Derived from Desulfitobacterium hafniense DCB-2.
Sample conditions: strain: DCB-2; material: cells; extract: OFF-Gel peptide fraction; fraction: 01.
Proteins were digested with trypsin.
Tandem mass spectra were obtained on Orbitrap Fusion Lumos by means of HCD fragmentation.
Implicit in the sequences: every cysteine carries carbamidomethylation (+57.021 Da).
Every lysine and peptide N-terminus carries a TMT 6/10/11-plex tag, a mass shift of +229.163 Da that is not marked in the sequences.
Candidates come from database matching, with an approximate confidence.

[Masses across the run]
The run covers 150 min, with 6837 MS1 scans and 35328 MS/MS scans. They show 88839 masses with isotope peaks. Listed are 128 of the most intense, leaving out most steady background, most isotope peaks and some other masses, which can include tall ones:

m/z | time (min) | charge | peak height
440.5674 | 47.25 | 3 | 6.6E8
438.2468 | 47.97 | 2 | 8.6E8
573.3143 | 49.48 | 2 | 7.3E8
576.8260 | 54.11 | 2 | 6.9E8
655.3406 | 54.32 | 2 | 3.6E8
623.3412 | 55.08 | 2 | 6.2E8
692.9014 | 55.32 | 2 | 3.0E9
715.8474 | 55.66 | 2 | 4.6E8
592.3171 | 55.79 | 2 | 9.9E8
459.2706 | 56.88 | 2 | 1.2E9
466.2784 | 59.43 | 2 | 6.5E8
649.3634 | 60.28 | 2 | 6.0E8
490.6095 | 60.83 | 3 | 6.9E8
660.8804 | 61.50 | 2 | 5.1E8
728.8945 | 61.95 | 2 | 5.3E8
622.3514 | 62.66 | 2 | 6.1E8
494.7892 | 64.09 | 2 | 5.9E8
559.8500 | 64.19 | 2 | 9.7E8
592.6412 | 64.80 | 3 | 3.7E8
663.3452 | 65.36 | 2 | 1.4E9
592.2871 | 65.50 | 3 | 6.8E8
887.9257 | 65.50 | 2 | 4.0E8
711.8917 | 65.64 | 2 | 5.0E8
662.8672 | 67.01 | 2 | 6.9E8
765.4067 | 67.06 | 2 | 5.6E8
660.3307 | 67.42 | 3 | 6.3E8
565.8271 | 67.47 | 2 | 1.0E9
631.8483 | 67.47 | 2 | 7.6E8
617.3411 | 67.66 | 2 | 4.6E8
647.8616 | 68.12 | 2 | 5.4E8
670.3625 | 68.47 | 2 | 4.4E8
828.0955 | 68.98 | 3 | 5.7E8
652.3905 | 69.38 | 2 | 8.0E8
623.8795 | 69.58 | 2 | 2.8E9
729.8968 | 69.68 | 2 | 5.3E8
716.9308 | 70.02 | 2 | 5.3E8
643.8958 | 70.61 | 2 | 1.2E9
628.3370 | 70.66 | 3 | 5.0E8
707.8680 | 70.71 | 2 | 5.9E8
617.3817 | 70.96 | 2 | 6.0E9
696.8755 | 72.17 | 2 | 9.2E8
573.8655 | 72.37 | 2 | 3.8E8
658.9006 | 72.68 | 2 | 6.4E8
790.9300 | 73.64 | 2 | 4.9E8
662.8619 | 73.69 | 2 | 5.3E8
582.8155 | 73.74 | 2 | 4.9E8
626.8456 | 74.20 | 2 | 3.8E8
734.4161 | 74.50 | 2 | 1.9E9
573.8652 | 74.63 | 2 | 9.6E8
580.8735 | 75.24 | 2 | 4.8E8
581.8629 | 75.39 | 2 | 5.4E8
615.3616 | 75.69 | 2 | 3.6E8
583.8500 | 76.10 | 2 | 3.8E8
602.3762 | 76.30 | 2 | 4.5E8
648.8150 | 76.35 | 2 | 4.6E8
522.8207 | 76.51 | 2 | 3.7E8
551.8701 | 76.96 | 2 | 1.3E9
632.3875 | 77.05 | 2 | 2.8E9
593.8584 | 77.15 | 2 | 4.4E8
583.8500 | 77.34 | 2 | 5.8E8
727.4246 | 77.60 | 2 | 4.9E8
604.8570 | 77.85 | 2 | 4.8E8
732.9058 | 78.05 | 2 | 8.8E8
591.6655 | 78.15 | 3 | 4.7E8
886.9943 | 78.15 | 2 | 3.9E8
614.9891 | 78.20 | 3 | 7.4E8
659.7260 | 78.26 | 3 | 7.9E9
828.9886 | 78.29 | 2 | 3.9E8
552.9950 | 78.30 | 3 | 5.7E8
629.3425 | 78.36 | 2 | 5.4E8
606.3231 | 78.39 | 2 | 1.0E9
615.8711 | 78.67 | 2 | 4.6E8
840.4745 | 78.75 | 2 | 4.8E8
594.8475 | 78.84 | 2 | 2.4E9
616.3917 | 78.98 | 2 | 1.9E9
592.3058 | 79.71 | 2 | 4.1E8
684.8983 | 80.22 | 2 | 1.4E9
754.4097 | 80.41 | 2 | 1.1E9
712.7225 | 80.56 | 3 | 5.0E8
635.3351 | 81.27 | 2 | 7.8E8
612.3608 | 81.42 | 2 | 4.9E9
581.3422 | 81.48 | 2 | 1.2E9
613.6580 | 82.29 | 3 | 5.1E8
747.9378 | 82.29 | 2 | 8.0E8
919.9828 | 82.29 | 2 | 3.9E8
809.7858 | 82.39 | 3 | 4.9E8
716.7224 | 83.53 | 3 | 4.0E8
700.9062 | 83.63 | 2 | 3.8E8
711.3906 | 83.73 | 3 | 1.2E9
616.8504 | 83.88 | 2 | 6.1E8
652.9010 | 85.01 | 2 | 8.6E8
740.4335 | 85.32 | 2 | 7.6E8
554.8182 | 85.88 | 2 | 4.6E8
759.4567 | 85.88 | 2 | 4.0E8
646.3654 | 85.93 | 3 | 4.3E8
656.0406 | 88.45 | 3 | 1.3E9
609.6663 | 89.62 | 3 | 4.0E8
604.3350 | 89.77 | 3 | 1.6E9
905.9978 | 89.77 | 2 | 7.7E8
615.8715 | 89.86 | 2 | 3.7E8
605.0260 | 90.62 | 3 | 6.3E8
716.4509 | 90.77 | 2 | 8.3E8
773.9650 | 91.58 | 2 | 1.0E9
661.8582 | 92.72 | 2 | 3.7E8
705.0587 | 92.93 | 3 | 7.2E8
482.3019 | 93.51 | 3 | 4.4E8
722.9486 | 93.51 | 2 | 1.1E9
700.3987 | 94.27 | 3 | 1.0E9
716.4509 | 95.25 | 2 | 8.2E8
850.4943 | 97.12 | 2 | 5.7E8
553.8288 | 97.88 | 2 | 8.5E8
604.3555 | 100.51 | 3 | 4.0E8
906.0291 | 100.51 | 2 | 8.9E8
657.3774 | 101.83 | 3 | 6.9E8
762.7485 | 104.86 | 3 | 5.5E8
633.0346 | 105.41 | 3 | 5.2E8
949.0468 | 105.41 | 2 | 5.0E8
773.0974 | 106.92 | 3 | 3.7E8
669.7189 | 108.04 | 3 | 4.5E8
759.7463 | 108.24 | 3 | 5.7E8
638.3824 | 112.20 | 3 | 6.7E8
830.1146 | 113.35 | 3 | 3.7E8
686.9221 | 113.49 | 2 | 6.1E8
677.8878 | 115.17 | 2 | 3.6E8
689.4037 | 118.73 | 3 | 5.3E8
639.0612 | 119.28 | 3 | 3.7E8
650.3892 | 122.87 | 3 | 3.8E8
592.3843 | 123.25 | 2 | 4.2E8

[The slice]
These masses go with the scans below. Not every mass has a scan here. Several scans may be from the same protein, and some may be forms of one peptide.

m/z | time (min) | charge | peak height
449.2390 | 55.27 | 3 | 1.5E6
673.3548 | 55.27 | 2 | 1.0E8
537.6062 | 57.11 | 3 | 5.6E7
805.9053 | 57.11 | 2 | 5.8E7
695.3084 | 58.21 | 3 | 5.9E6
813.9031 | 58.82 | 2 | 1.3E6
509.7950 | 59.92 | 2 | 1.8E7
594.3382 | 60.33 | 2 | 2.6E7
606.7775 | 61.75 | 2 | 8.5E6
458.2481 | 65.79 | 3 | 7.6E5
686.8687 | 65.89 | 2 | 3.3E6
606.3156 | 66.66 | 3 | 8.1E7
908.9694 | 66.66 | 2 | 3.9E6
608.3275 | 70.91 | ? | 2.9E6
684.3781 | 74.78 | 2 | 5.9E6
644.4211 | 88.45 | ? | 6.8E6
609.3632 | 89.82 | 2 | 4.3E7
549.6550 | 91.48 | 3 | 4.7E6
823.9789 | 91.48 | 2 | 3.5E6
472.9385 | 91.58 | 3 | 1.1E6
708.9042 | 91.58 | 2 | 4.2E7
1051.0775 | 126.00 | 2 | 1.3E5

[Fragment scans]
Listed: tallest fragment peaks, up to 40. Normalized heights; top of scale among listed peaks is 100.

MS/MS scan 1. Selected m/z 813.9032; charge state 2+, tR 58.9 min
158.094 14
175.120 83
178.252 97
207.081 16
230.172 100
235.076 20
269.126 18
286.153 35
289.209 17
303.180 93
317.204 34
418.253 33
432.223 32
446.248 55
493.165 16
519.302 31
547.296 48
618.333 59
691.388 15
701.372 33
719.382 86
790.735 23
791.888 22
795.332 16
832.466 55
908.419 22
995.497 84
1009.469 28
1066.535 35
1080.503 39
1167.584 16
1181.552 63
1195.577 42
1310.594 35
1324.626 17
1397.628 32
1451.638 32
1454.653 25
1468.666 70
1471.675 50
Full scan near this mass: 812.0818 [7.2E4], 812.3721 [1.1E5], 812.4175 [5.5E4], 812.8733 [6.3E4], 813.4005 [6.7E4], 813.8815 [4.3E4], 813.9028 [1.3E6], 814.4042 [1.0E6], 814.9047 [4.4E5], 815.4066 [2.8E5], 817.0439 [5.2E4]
Interpretation: SETATIM[+31.9898]AEEQR
Probability: 85%
Not ruled out: -
Fragment annotation: y1-NH3 (158.09); y1 (175.12); int M[+31.9898]A-CO (207.08); intact tag (230.17); int M[+31.9898]A (235.08); y2-NH3 (286.15); a1 (289.21); y2 (303.18); b1 (317.20); a2 (418.25); y3 (432.22); b2 (446.25); int M[+31.9898]AEE (493.17); a3 (519.30); b3 (547.30); b4 (618.33); a5 (691.39); b5-H2O (701.37); b5 (719.38); y6 (795.33); b6 (832.47); y7 (908.42); b7 (995.50); y8 (1009.47); b8 (1066.54); y9 (1080.50); a9 (1167.58); y10 (1181.55); b9 (1195.58); y11 (1310.59); b10 (1324.63)

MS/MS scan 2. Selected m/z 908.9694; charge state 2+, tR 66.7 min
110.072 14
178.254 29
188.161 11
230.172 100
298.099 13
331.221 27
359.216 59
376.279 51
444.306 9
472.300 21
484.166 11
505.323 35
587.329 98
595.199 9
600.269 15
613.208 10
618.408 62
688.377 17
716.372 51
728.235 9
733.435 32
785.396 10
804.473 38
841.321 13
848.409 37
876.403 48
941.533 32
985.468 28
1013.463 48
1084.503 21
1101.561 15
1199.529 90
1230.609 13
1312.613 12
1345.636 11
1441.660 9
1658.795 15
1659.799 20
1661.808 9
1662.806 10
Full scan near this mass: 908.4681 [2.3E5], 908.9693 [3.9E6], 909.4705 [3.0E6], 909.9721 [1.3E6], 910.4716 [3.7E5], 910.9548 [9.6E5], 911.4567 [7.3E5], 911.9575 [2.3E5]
Interpretation: ELDECHADIEK
Probability: 99%
Not ruled out: -
Fragment annotation: imm(H) (110.07); intact tag (230.17); int CH (298.10); a1 (331.22); b1 (359.22); y1 (376.28); a2 (444.31); b2 (472.30); int CHAD (484.17); y2 (505.32); b3 (587.33); b8²⁺ (600.27); y3 (618.41); a4 (688.38); b4 (716.37); y4 (733.44); y5 (804.47); a5 (848.41); b5 (876.40); y6 (941.53); a6 (985.47); b6 (1013.46); b7 (1084.50); y7 (1101.56); b8 (1199.53); y8 (1230.61); b9 (1312.61); y9 (1345.64); b10 (1441.66)

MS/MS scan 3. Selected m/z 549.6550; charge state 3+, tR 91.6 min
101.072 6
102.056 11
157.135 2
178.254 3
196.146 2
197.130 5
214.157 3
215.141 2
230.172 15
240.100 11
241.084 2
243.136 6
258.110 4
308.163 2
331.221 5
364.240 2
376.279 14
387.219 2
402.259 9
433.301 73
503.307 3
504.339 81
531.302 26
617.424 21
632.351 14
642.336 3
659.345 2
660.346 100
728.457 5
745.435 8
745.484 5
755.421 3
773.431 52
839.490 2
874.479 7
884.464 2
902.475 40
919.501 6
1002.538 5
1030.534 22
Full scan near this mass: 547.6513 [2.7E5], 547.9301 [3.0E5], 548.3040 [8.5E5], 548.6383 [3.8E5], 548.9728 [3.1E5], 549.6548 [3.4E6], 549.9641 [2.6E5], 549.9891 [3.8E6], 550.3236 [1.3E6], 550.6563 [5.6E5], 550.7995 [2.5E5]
Interpretation: TAEELEQLAGK
Probability: 99%
Not ruled out: -
Fragment annotation: imm(Q) (101.07); imm(E) (102.06); int EL-CO (215.14); intact tag (230.17); int EQ-H2O (240.10); int EL (243.14); int EQ (258.11); b1 (331.22); y1 (376.28); b2 (402.26); y2 (433.30); a3 (503.31); y3 (504.34); b3 (531.30); y4 (617.42); a4 (632.35); b4-H2O (642.34); b4 (660.35); y5-NH3 (728.46); a5 (745.44); y5 (745.48); b5-H2O (755.42); b5 (773.43); a6 (874.48); b6-H2O (884.46); b6 (902.48); a7 (1002.54); b7 (1030.53)

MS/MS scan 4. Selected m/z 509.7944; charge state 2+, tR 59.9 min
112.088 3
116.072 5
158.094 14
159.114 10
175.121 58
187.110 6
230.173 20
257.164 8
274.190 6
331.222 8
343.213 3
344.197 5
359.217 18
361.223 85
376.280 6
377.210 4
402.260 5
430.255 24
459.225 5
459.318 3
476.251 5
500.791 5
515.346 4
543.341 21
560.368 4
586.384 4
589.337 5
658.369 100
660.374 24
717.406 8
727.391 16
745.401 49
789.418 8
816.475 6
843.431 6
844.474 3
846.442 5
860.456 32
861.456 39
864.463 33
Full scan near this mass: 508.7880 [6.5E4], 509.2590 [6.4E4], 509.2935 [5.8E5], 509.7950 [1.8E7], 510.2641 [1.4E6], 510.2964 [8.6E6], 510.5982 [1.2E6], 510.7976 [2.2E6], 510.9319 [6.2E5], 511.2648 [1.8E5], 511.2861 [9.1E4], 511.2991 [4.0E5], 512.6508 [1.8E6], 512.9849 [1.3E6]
Interpretation: EALDSVR
Probability: 99%
Not ruled out: -
Fragment annotation: imm(R-NH3) (112.09); y1-NH3 (158.09); int SV-CO (159.11); y1 (175.12); int SV (187.11); intact tag (230.17); y2-NH3 (257.16); y2 (274.19); a1 (331.22); y3-H2O (343.21); y3-NH3 (344.20); b1 (359.22); y3 (361.22); a2 (402.26); b2 (430.26); y4-NH3 (459.23); y4 (476.25); parent-H2O²⁺ (500.79); a3 (515.35); b3 (543.34); y5 (589.34); b4 (658.37); y6 (660.37); a5 (717.41); b5-H2O (727.39); b5 (745.40); a6 (816.48); b6 (844.47)

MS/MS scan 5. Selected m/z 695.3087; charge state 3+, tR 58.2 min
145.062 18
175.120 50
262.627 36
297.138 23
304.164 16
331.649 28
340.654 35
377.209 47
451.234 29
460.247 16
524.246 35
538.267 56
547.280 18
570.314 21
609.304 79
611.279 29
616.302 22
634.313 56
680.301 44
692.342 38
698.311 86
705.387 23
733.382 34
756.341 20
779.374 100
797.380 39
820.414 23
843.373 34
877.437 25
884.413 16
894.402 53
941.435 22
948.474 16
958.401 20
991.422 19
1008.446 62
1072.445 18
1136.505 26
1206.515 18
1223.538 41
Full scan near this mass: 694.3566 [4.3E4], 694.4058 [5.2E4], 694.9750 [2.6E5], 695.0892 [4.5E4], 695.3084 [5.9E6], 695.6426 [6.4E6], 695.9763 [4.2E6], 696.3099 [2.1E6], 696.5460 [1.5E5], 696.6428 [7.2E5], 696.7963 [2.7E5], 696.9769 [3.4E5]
Interpretation: MM[+31.9898]SSVSGANDSM[+15.9949]ASFER
Probability: 80%
Not ruled out: M[+31.9898]MSSVSGANDSM[+15.9949]ASFER (prob. 10%)
Fragment annotation (top candidate): int SG (145.06); y1 (175.12); y2 (304.16); y3 (451.23); b2 (524.25); y4 (538.27); y5 (609.30); b3 (611.28); b4-H2O (680.30); y6-CH4SO (692.34); b4 (698.31); y6 (756.34); b5-H2O (779.37); b5 (797.38); y7 (843.37); b6 (884.41); y8-CH4SO (894.40); b7 (941.44); y8 (958.40); y9-CH4SO (1008.45); y9 (1072.45); y11-CH4SO (1136.51); b10-H2O (1223.54)

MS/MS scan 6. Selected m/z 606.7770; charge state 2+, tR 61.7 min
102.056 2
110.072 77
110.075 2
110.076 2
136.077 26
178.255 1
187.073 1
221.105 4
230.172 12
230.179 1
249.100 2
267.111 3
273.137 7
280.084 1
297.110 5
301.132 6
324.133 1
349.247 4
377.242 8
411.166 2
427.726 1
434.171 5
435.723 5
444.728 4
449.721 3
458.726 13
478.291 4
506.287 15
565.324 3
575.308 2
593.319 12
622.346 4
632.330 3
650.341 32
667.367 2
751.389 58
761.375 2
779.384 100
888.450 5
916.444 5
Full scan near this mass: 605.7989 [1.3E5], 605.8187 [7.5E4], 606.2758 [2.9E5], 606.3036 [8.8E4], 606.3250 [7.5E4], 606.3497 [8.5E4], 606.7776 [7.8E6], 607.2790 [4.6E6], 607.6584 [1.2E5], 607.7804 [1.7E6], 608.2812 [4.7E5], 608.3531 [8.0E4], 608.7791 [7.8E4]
Interpretation: FESGEHYD
Probability: 99%
Not ruled out: -
Fragment annotation: imm(E) (102.06); imm(H) (110.07); imm(Y) (136.08); int GE (187.07); intact tag (230.17); int EH-H2O (249.10); int EH (267.11); int HY-CO (273.14); y2 (297.11); int HY (301.13); int GEH (324.13); a1 (349.25); b1 (377.24); int SGEH (411.17); y3 (434.17); b6-H2O²⁺ (449.72); b6²⁺ (458.73); a2 (478.29); b2 (506.29); a3 (565.32); b3-H2O (575.31); b3 (593.32); a4 (622.35); b4-H2O (632.33); b4 (650.34); a5 (751.39); b5-H2O (761.38); b5 (779.38); a6 (888.45); b6 (916.44)

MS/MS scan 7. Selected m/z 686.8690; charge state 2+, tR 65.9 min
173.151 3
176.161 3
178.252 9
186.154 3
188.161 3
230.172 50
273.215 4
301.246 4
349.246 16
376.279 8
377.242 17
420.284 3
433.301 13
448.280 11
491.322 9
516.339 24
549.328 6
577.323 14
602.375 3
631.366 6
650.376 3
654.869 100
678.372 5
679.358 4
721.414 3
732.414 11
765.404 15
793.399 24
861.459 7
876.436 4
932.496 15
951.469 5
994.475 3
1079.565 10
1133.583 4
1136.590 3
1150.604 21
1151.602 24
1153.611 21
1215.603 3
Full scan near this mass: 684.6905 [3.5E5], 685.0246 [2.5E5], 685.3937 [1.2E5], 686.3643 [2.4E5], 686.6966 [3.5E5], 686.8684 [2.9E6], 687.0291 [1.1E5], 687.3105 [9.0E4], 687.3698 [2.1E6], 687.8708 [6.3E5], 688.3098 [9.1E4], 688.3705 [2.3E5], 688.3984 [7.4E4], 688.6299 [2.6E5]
Interpretation: FAETDM[+15.9949]GK
Probability: 99%
Not ruled out: -
Fragment annotation: intact tag (230.17); a1 (349.25); y1 (376.28); b1 (377.24); a2 (420.28); y2 (433.30); b2 (448.28); y3-CH4SO (516.34); a3 (549.33); b3 (577.32); y4-CH4SO (631.37); a4 (650.38); parent-CH4SO²⁺ (654.87); b4 (678.37); y5-CH4SO (732.41); a5 (765.40); b5 (793.40); y6-CH4SO (861.46); b6-CH4SO (876.44); y7-CH4SO (932.50)

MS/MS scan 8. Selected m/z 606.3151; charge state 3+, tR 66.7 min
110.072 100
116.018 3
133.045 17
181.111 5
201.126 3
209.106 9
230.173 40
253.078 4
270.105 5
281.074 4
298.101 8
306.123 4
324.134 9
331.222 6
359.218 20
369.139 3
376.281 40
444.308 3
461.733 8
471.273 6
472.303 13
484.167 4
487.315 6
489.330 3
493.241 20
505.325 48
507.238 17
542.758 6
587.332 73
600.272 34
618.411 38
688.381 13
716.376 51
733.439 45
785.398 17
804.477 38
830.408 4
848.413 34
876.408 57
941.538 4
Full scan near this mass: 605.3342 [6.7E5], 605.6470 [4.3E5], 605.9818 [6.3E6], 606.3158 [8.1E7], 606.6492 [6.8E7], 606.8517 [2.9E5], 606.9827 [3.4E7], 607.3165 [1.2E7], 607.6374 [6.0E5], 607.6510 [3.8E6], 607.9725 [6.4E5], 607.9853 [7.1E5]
The same neutral mass as scan 2, in a different charge state and at about the same time. The peaks in common include scan 2's b5, b8²⁺, y1, y2, y3, y4, y5 and y6.
Interpretation: ELDECHADIEK
Probability: 99%
Not ruled out: -
Fragment annotation: imm(H) (110.07); imm(C(cam)) (133.05); int HA-CO (181.11); int HA (209.11); intact tag (230.17); int CH-CO (270.11); int CH (298.10); int HAD (324.13); a1 (331.22); b1 (359.22); int CHA (369.14); y1 (376.28); a2 (444.31); y6²⁺ (471.27); b2 (472.30); int CHAD (484.17); y2-H2O (487.32); y2 (505.33); b6²⁺ (507.24); b7²⁺ (542.76); b3 (587.33); b8²⁺ (600.27); y3 (618.41); a4 (688.38); b4 (716.38); y4 (733.44); y5 (804.48); a5 (848.41); b5 (876.41); y6 (941.54)

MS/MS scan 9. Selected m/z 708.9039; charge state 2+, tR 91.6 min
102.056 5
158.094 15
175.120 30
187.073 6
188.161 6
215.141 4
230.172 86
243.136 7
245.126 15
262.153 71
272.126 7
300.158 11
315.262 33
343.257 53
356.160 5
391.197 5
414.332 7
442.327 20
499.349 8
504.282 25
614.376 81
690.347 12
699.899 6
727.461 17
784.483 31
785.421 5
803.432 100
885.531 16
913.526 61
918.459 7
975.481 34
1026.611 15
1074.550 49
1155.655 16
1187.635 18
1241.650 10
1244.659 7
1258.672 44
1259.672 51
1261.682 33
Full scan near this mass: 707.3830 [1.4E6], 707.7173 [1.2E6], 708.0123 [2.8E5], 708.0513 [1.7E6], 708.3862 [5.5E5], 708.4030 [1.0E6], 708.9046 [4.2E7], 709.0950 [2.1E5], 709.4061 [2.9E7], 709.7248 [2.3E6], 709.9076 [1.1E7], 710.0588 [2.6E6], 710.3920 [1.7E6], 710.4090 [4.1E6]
Interpretation: LVGDIGELESR
Probability: 99%
Not ruled out: -
Fragment annotation: imm(E) (102.06); y1-NH3 (158.09); y1 (175.12); int GE (187.07); int EL-CO (215.14); intact tag (230.17); int EL (243.14); y2-NH3 (245.13); y2 (262.15); int VGD (272.13); int IGE (300.16); a1 (315.26); b1 (343.26); y3 (391.20); a2 (414.33); b2 (442.33); b3 (499.35); y4 (504.28); b4 (614.38); y6 (690.35); parent-H2O²⁺ (699.90); b5 (727.46); b6 (784.48); y7-H2O (785.42); y7 (803.43); a7 (885.53); b7 (913.53); y8 (918.46); y9 (975.48); b8 (1026.61); y10 (1074.55); b9 (1155.66)

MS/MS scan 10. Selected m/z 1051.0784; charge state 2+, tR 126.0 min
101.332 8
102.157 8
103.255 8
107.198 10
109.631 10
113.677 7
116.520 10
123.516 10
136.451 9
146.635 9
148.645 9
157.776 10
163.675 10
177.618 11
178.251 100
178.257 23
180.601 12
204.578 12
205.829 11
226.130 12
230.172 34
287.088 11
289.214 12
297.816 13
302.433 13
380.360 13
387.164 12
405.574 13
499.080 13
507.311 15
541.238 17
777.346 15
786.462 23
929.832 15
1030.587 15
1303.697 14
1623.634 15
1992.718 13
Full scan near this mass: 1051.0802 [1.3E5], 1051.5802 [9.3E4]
Interpretation: unknown

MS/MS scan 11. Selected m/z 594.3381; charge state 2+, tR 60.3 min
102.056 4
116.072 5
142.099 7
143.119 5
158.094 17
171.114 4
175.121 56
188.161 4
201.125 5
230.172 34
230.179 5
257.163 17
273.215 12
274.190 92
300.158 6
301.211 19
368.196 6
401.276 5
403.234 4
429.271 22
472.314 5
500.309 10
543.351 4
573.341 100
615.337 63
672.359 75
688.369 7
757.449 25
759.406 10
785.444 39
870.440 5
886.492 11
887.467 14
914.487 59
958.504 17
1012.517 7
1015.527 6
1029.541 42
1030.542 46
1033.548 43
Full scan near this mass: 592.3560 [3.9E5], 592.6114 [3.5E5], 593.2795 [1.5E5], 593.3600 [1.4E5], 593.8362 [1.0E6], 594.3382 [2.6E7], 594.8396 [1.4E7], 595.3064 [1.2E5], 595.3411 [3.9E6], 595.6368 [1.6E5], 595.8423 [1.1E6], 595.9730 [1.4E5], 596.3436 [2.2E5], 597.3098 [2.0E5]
Interpretation: AQADGIEVR
Probability: 99%
Not ruled out: -
Fragment annotation: imm(E) (102.06); int GI-CO (143.12); y1-NH3 (158.09); int GI (171.11); y1 (175.12); intact tag (230.17); y2-NH3 (257.16); a1 (273.22); y2 (274.19); int GIE (300.16); b1 (301.21); a2 (401.28); y3 (403.23); b2 (429.27); a3 (472.31); b3 (500.31); y5 (573.34); b4 (615.34); b5 (672.36); y6 (688.37); a6 (757.45); y7 (759.41); b6 (785.44); y8-NH3 (870.44); a7 (886.49); y8 (887.47); b7 (914.49)

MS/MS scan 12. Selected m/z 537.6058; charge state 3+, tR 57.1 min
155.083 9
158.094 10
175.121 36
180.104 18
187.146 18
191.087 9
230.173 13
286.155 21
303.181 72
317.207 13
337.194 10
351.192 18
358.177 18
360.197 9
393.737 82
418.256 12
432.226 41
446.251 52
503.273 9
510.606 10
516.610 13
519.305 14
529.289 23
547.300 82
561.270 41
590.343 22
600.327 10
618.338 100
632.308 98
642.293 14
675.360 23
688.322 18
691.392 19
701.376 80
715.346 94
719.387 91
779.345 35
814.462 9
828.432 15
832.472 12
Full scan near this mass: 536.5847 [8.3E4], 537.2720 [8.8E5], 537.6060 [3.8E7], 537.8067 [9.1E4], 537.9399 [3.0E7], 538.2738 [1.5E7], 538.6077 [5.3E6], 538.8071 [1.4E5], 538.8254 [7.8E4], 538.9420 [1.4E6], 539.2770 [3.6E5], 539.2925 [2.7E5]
Relative to scan 1, this peptide measures about 16.00 Da lighter. Shared peaks include that scan's b2, b3, b4, b5, b6, y1, y2 and y3. Moved by the same mass: that scan's y6 to 779.35.
Interpretation: SETATIM[+15.9949]AEEQR
Probability: 99%
Not ruled out: -
Fragment annotation: y1-NH3 (158.09); y1 (175.12); intact tag (230.17); y2-NH3 (286.16); y2 (303.18); b1 (317.21); a2 (418.26); y3 (432.23); b2 (446.25); a3 (519.31); b3-H2O (529.29); b3 (547.30); y4 (561.27); a4 (590.34); b4-H2O (600.33); b4 (618.34); y5 (632.31); a5 (691.39); b5-H2O (701.38); y6-CH4SO (715.35); b5 (719.39); y6 (779.35); b6-H2O (814.46); y7-CH4SO (828.43); b6 (832.47)

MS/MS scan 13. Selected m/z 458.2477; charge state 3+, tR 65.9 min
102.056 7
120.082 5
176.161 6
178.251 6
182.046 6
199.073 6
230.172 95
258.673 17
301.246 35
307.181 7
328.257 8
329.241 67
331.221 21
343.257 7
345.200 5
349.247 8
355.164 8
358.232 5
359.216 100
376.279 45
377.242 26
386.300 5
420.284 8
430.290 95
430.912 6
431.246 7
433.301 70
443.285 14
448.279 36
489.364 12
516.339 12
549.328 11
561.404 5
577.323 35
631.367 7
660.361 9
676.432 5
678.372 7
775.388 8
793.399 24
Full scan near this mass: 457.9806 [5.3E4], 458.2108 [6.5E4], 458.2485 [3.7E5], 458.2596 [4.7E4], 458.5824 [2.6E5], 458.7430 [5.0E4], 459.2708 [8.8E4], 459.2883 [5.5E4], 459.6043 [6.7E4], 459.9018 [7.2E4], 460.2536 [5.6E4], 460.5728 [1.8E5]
The same neutral mass as scan 7, in a different charge state and at about the same time. Shared peaks include that scan's b1, b2, b3, b4, b5, y1 and y2.
Interpretation: FAETDM[+15.9949]GK
Probability: 99%
Not ruled out: -
Fragment annotation: imm(E) (102.06); imm(F) (120.08); intact tag (230.17); a1 (349.25); y1 (376.28); b1 (377.24); a2 (420.28); y2 (433.30); b2 (448.28); y3-CH4SO (516.34); a3 (549.33); b3 (577.32); y4-CH4SO (631.37); b4-H2O (660.36); b4 (678.37); b5-H2O (775.39); b5 (793.40)

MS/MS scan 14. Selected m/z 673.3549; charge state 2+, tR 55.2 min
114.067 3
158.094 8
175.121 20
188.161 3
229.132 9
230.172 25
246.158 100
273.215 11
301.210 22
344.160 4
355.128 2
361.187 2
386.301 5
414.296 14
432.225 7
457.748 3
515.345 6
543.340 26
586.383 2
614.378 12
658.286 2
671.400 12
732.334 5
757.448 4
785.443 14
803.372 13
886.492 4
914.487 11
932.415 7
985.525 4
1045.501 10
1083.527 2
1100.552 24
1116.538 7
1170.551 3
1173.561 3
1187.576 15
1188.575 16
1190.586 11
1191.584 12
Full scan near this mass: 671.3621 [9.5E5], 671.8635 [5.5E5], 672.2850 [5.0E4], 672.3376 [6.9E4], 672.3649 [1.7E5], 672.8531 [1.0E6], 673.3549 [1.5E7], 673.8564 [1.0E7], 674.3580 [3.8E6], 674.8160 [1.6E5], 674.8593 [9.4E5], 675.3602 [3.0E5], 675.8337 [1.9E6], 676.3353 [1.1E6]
Interpretation: ALEAGNEADAR
Probability: 99%
Not ruled out: -
Fragment annotation: y1-NH3 (158.09); y1 (175.12); y2-NH3 (229.13); intact tag (230.17); y2 (246.16); a1 (273.22); b1 (301.21); y3-NH3 (344.16); y3 (361.19); a2 (386.30); b2 (414.30); y4 (432.23); a3 (515.35); b3 (543.34); a4 (586.38); b4 (614.38); y6-NH3 (658.29); b5 (671.40); y7 (732.33); a6 (757.45); b6 (785.44); y8 (803.37); a7 (886.49); b7 (914.49); y9 (932.42); b8 (985.53); y10 (1045.50); b9-NH3 (1083.53); b9 (1100.55)

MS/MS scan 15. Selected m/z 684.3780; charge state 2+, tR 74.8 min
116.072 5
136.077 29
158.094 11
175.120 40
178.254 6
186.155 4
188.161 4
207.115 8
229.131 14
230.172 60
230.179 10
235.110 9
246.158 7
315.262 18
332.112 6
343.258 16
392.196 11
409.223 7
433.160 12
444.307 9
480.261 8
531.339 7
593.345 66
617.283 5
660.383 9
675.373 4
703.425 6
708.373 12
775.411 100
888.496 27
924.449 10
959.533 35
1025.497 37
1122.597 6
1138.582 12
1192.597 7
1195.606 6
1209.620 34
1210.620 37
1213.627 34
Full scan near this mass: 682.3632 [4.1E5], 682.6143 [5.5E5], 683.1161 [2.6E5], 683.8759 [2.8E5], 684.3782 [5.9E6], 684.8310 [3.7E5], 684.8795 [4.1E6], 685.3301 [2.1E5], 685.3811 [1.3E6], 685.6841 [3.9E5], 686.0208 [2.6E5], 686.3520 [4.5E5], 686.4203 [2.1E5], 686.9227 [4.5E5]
Interpretation: ITSEDIAYAR
Probability: 99%
Not ruled out: -
Fragment annotation: imm(Y) (136.08); y1-NH3 (158.09); y1 (175.12); int AY-CO (207.12); y2-NH3 (229.13); intact tag (230.17); int AY (235.11); y2 (246.16); a1 (315.26); int SED (332.11); b1 (343.26); y3-NH3 (392.20); y3 (409.22); int TSED (433.16); b2 (444.31); y4 (480.26); b3 (531.34); y5 (593.35); b4 (660.38); parent-H2O²⁺ (675.37); y6 (708.37); b5 (775.41); b6 (888.50); y8 (924.45); b7 (959.53); y9 (1025.50); b8 (1122.60)

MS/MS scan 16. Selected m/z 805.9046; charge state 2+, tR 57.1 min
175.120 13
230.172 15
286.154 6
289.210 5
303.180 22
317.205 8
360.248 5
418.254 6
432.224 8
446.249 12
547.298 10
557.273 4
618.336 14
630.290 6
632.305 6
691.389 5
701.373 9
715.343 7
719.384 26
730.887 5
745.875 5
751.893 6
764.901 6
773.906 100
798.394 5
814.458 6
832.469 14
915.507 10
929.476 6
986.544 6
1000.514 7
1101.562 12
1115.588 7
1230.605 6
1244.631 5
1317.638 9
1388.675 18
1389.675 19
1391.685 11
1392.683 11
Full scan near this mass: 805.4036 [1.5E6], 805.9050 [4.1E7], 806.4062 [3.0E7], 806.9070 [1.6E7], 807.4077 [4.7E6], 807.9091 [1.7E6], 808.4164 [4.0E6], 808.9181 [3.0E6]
The same neutral mass as scan 12, in a different charge state and at about the same time. Shared peaks include that scan's b3, b4, b5, b6, y1, y2, y3 and y5.
Interpretation: SETATIM[+15.9949]AEEQR
Probability: 99%
Not ruled out: -
Fragment annotation: y1 (175.12); intact tag (230.17); y2-NH3 (286.15); a1 (289.21); y2 (303.18); b1 (317.21); a2 (418.25); y3 (432.22); b2 (446.25); b3 (547.30); b4 (618.34); y5 (632.31); a5 (691.39); b5-H2O (701.37); y6-CH4SO (715.34); b5 (719.38); parent-CH4SO²⁺ (773.91); b6-H2O (814.46); b6 (832.47); b7-CH4SO (915.51); y8-CH4SO (929.48); b8-CH4SO (986.54); y9-CH4SO (1000.51); y10-CH4SO (1101.56); b9-CH4SO (1115.59); y11-CH4SO (1230.61); b10-CH4SO (1244.63)

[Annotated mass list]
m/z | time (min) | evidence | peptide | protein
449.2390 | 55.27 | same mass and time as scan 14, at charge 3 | ALEAGNEADAR | Phage shock protein A, PspA (B8G037)
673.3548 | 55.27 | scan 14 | ALEAGNEADAR | Phage shock protein A, PspA (B8G037)
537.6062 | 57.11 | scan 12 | SETATIM[+15.9949]AEEQR | Phage shock protein A, PspA (B8G037)
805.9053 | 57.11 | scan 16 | SETATIM[+15.9949]AEEQR | Phage shock protein A, PspA (B8G037)
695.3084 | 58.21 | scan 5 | MM[+31.9898]SSVSGANDSM[+15.9949]ASFER (site uncertain) | Phage shock protein A, PspA (B8G037)
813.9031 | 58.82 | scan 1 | SETATIM[+31.9898]AEEQR | Phage shock protein A, PspA (B8G037)
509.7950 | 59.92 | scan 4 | EALDSVR | Homoserine dehydrogenase (B8FU93)
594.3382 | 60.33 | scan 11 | AQADGIEVR | Homoserine dehydrogenase (B8FU93)
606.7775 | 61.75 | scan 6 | FESGEHYD | Homoserine dehydrogenase (B8FU93)
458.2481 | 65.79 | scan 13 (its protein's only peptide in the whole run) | FAETDM[+15.9949]GK | Metal dependent phosphohydrolase (B8FT78) (rests on one peptide)
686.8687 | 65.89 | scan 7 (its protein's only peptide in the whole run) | FAETDM[+15.9949]GK | Metal dependent phosphohydrolase (B8FT78) (rests on one peptide)
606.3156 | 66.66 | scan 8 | ELDECHADIEK | Phage shock protein A, PspA (B8G037)
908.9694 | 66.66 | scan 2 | ELDECHADIEK | Phage shock protein A, PspA (B8G037)
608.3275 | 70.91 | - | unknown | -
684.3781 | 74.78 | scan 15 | ITSEDIAYAR | Homoserine dehydrogenase (B8FU93)
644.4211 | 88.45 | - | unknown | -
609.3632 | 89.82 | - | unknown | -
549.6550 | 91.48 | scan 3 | TAEELEQLAGK | Methyl-accepting chemotaxis sensory transducer with Cache sensor (B8G266)
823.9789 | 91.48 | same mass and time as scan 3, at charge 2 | TAEELEQLAGK | Methyl-accepting chemotaxis sensory transducer with Cache sensor (B8G266)
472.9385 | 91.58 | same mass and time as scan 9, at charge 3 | LVGDIGELESR | Phage shock protein A, PspA (B8G037)
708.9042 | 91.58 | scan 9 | LVGDIGELESR | Phage shock protein A, PspA (B8G037)
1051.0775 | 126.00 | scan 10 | unknown | -

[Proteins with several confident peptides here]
- Scans 1, 2, 5, 8, 9, 12, 14 and 16: 5 peptides of Phage shock protein A, PspA (Dhaf_3075, B8G037). These scans cover residues 45-56, 60-70, 78-88, 125-135 and 155-171 of its 225 residues.
- Scans 4, 6, 11 and 15: 4 peptides of Homoserine dehydrogenase (Dhaf_2479, B8FU93). These scans cover residues 230-239, 253-261, 404-410 and 424-431 of its 431 residues.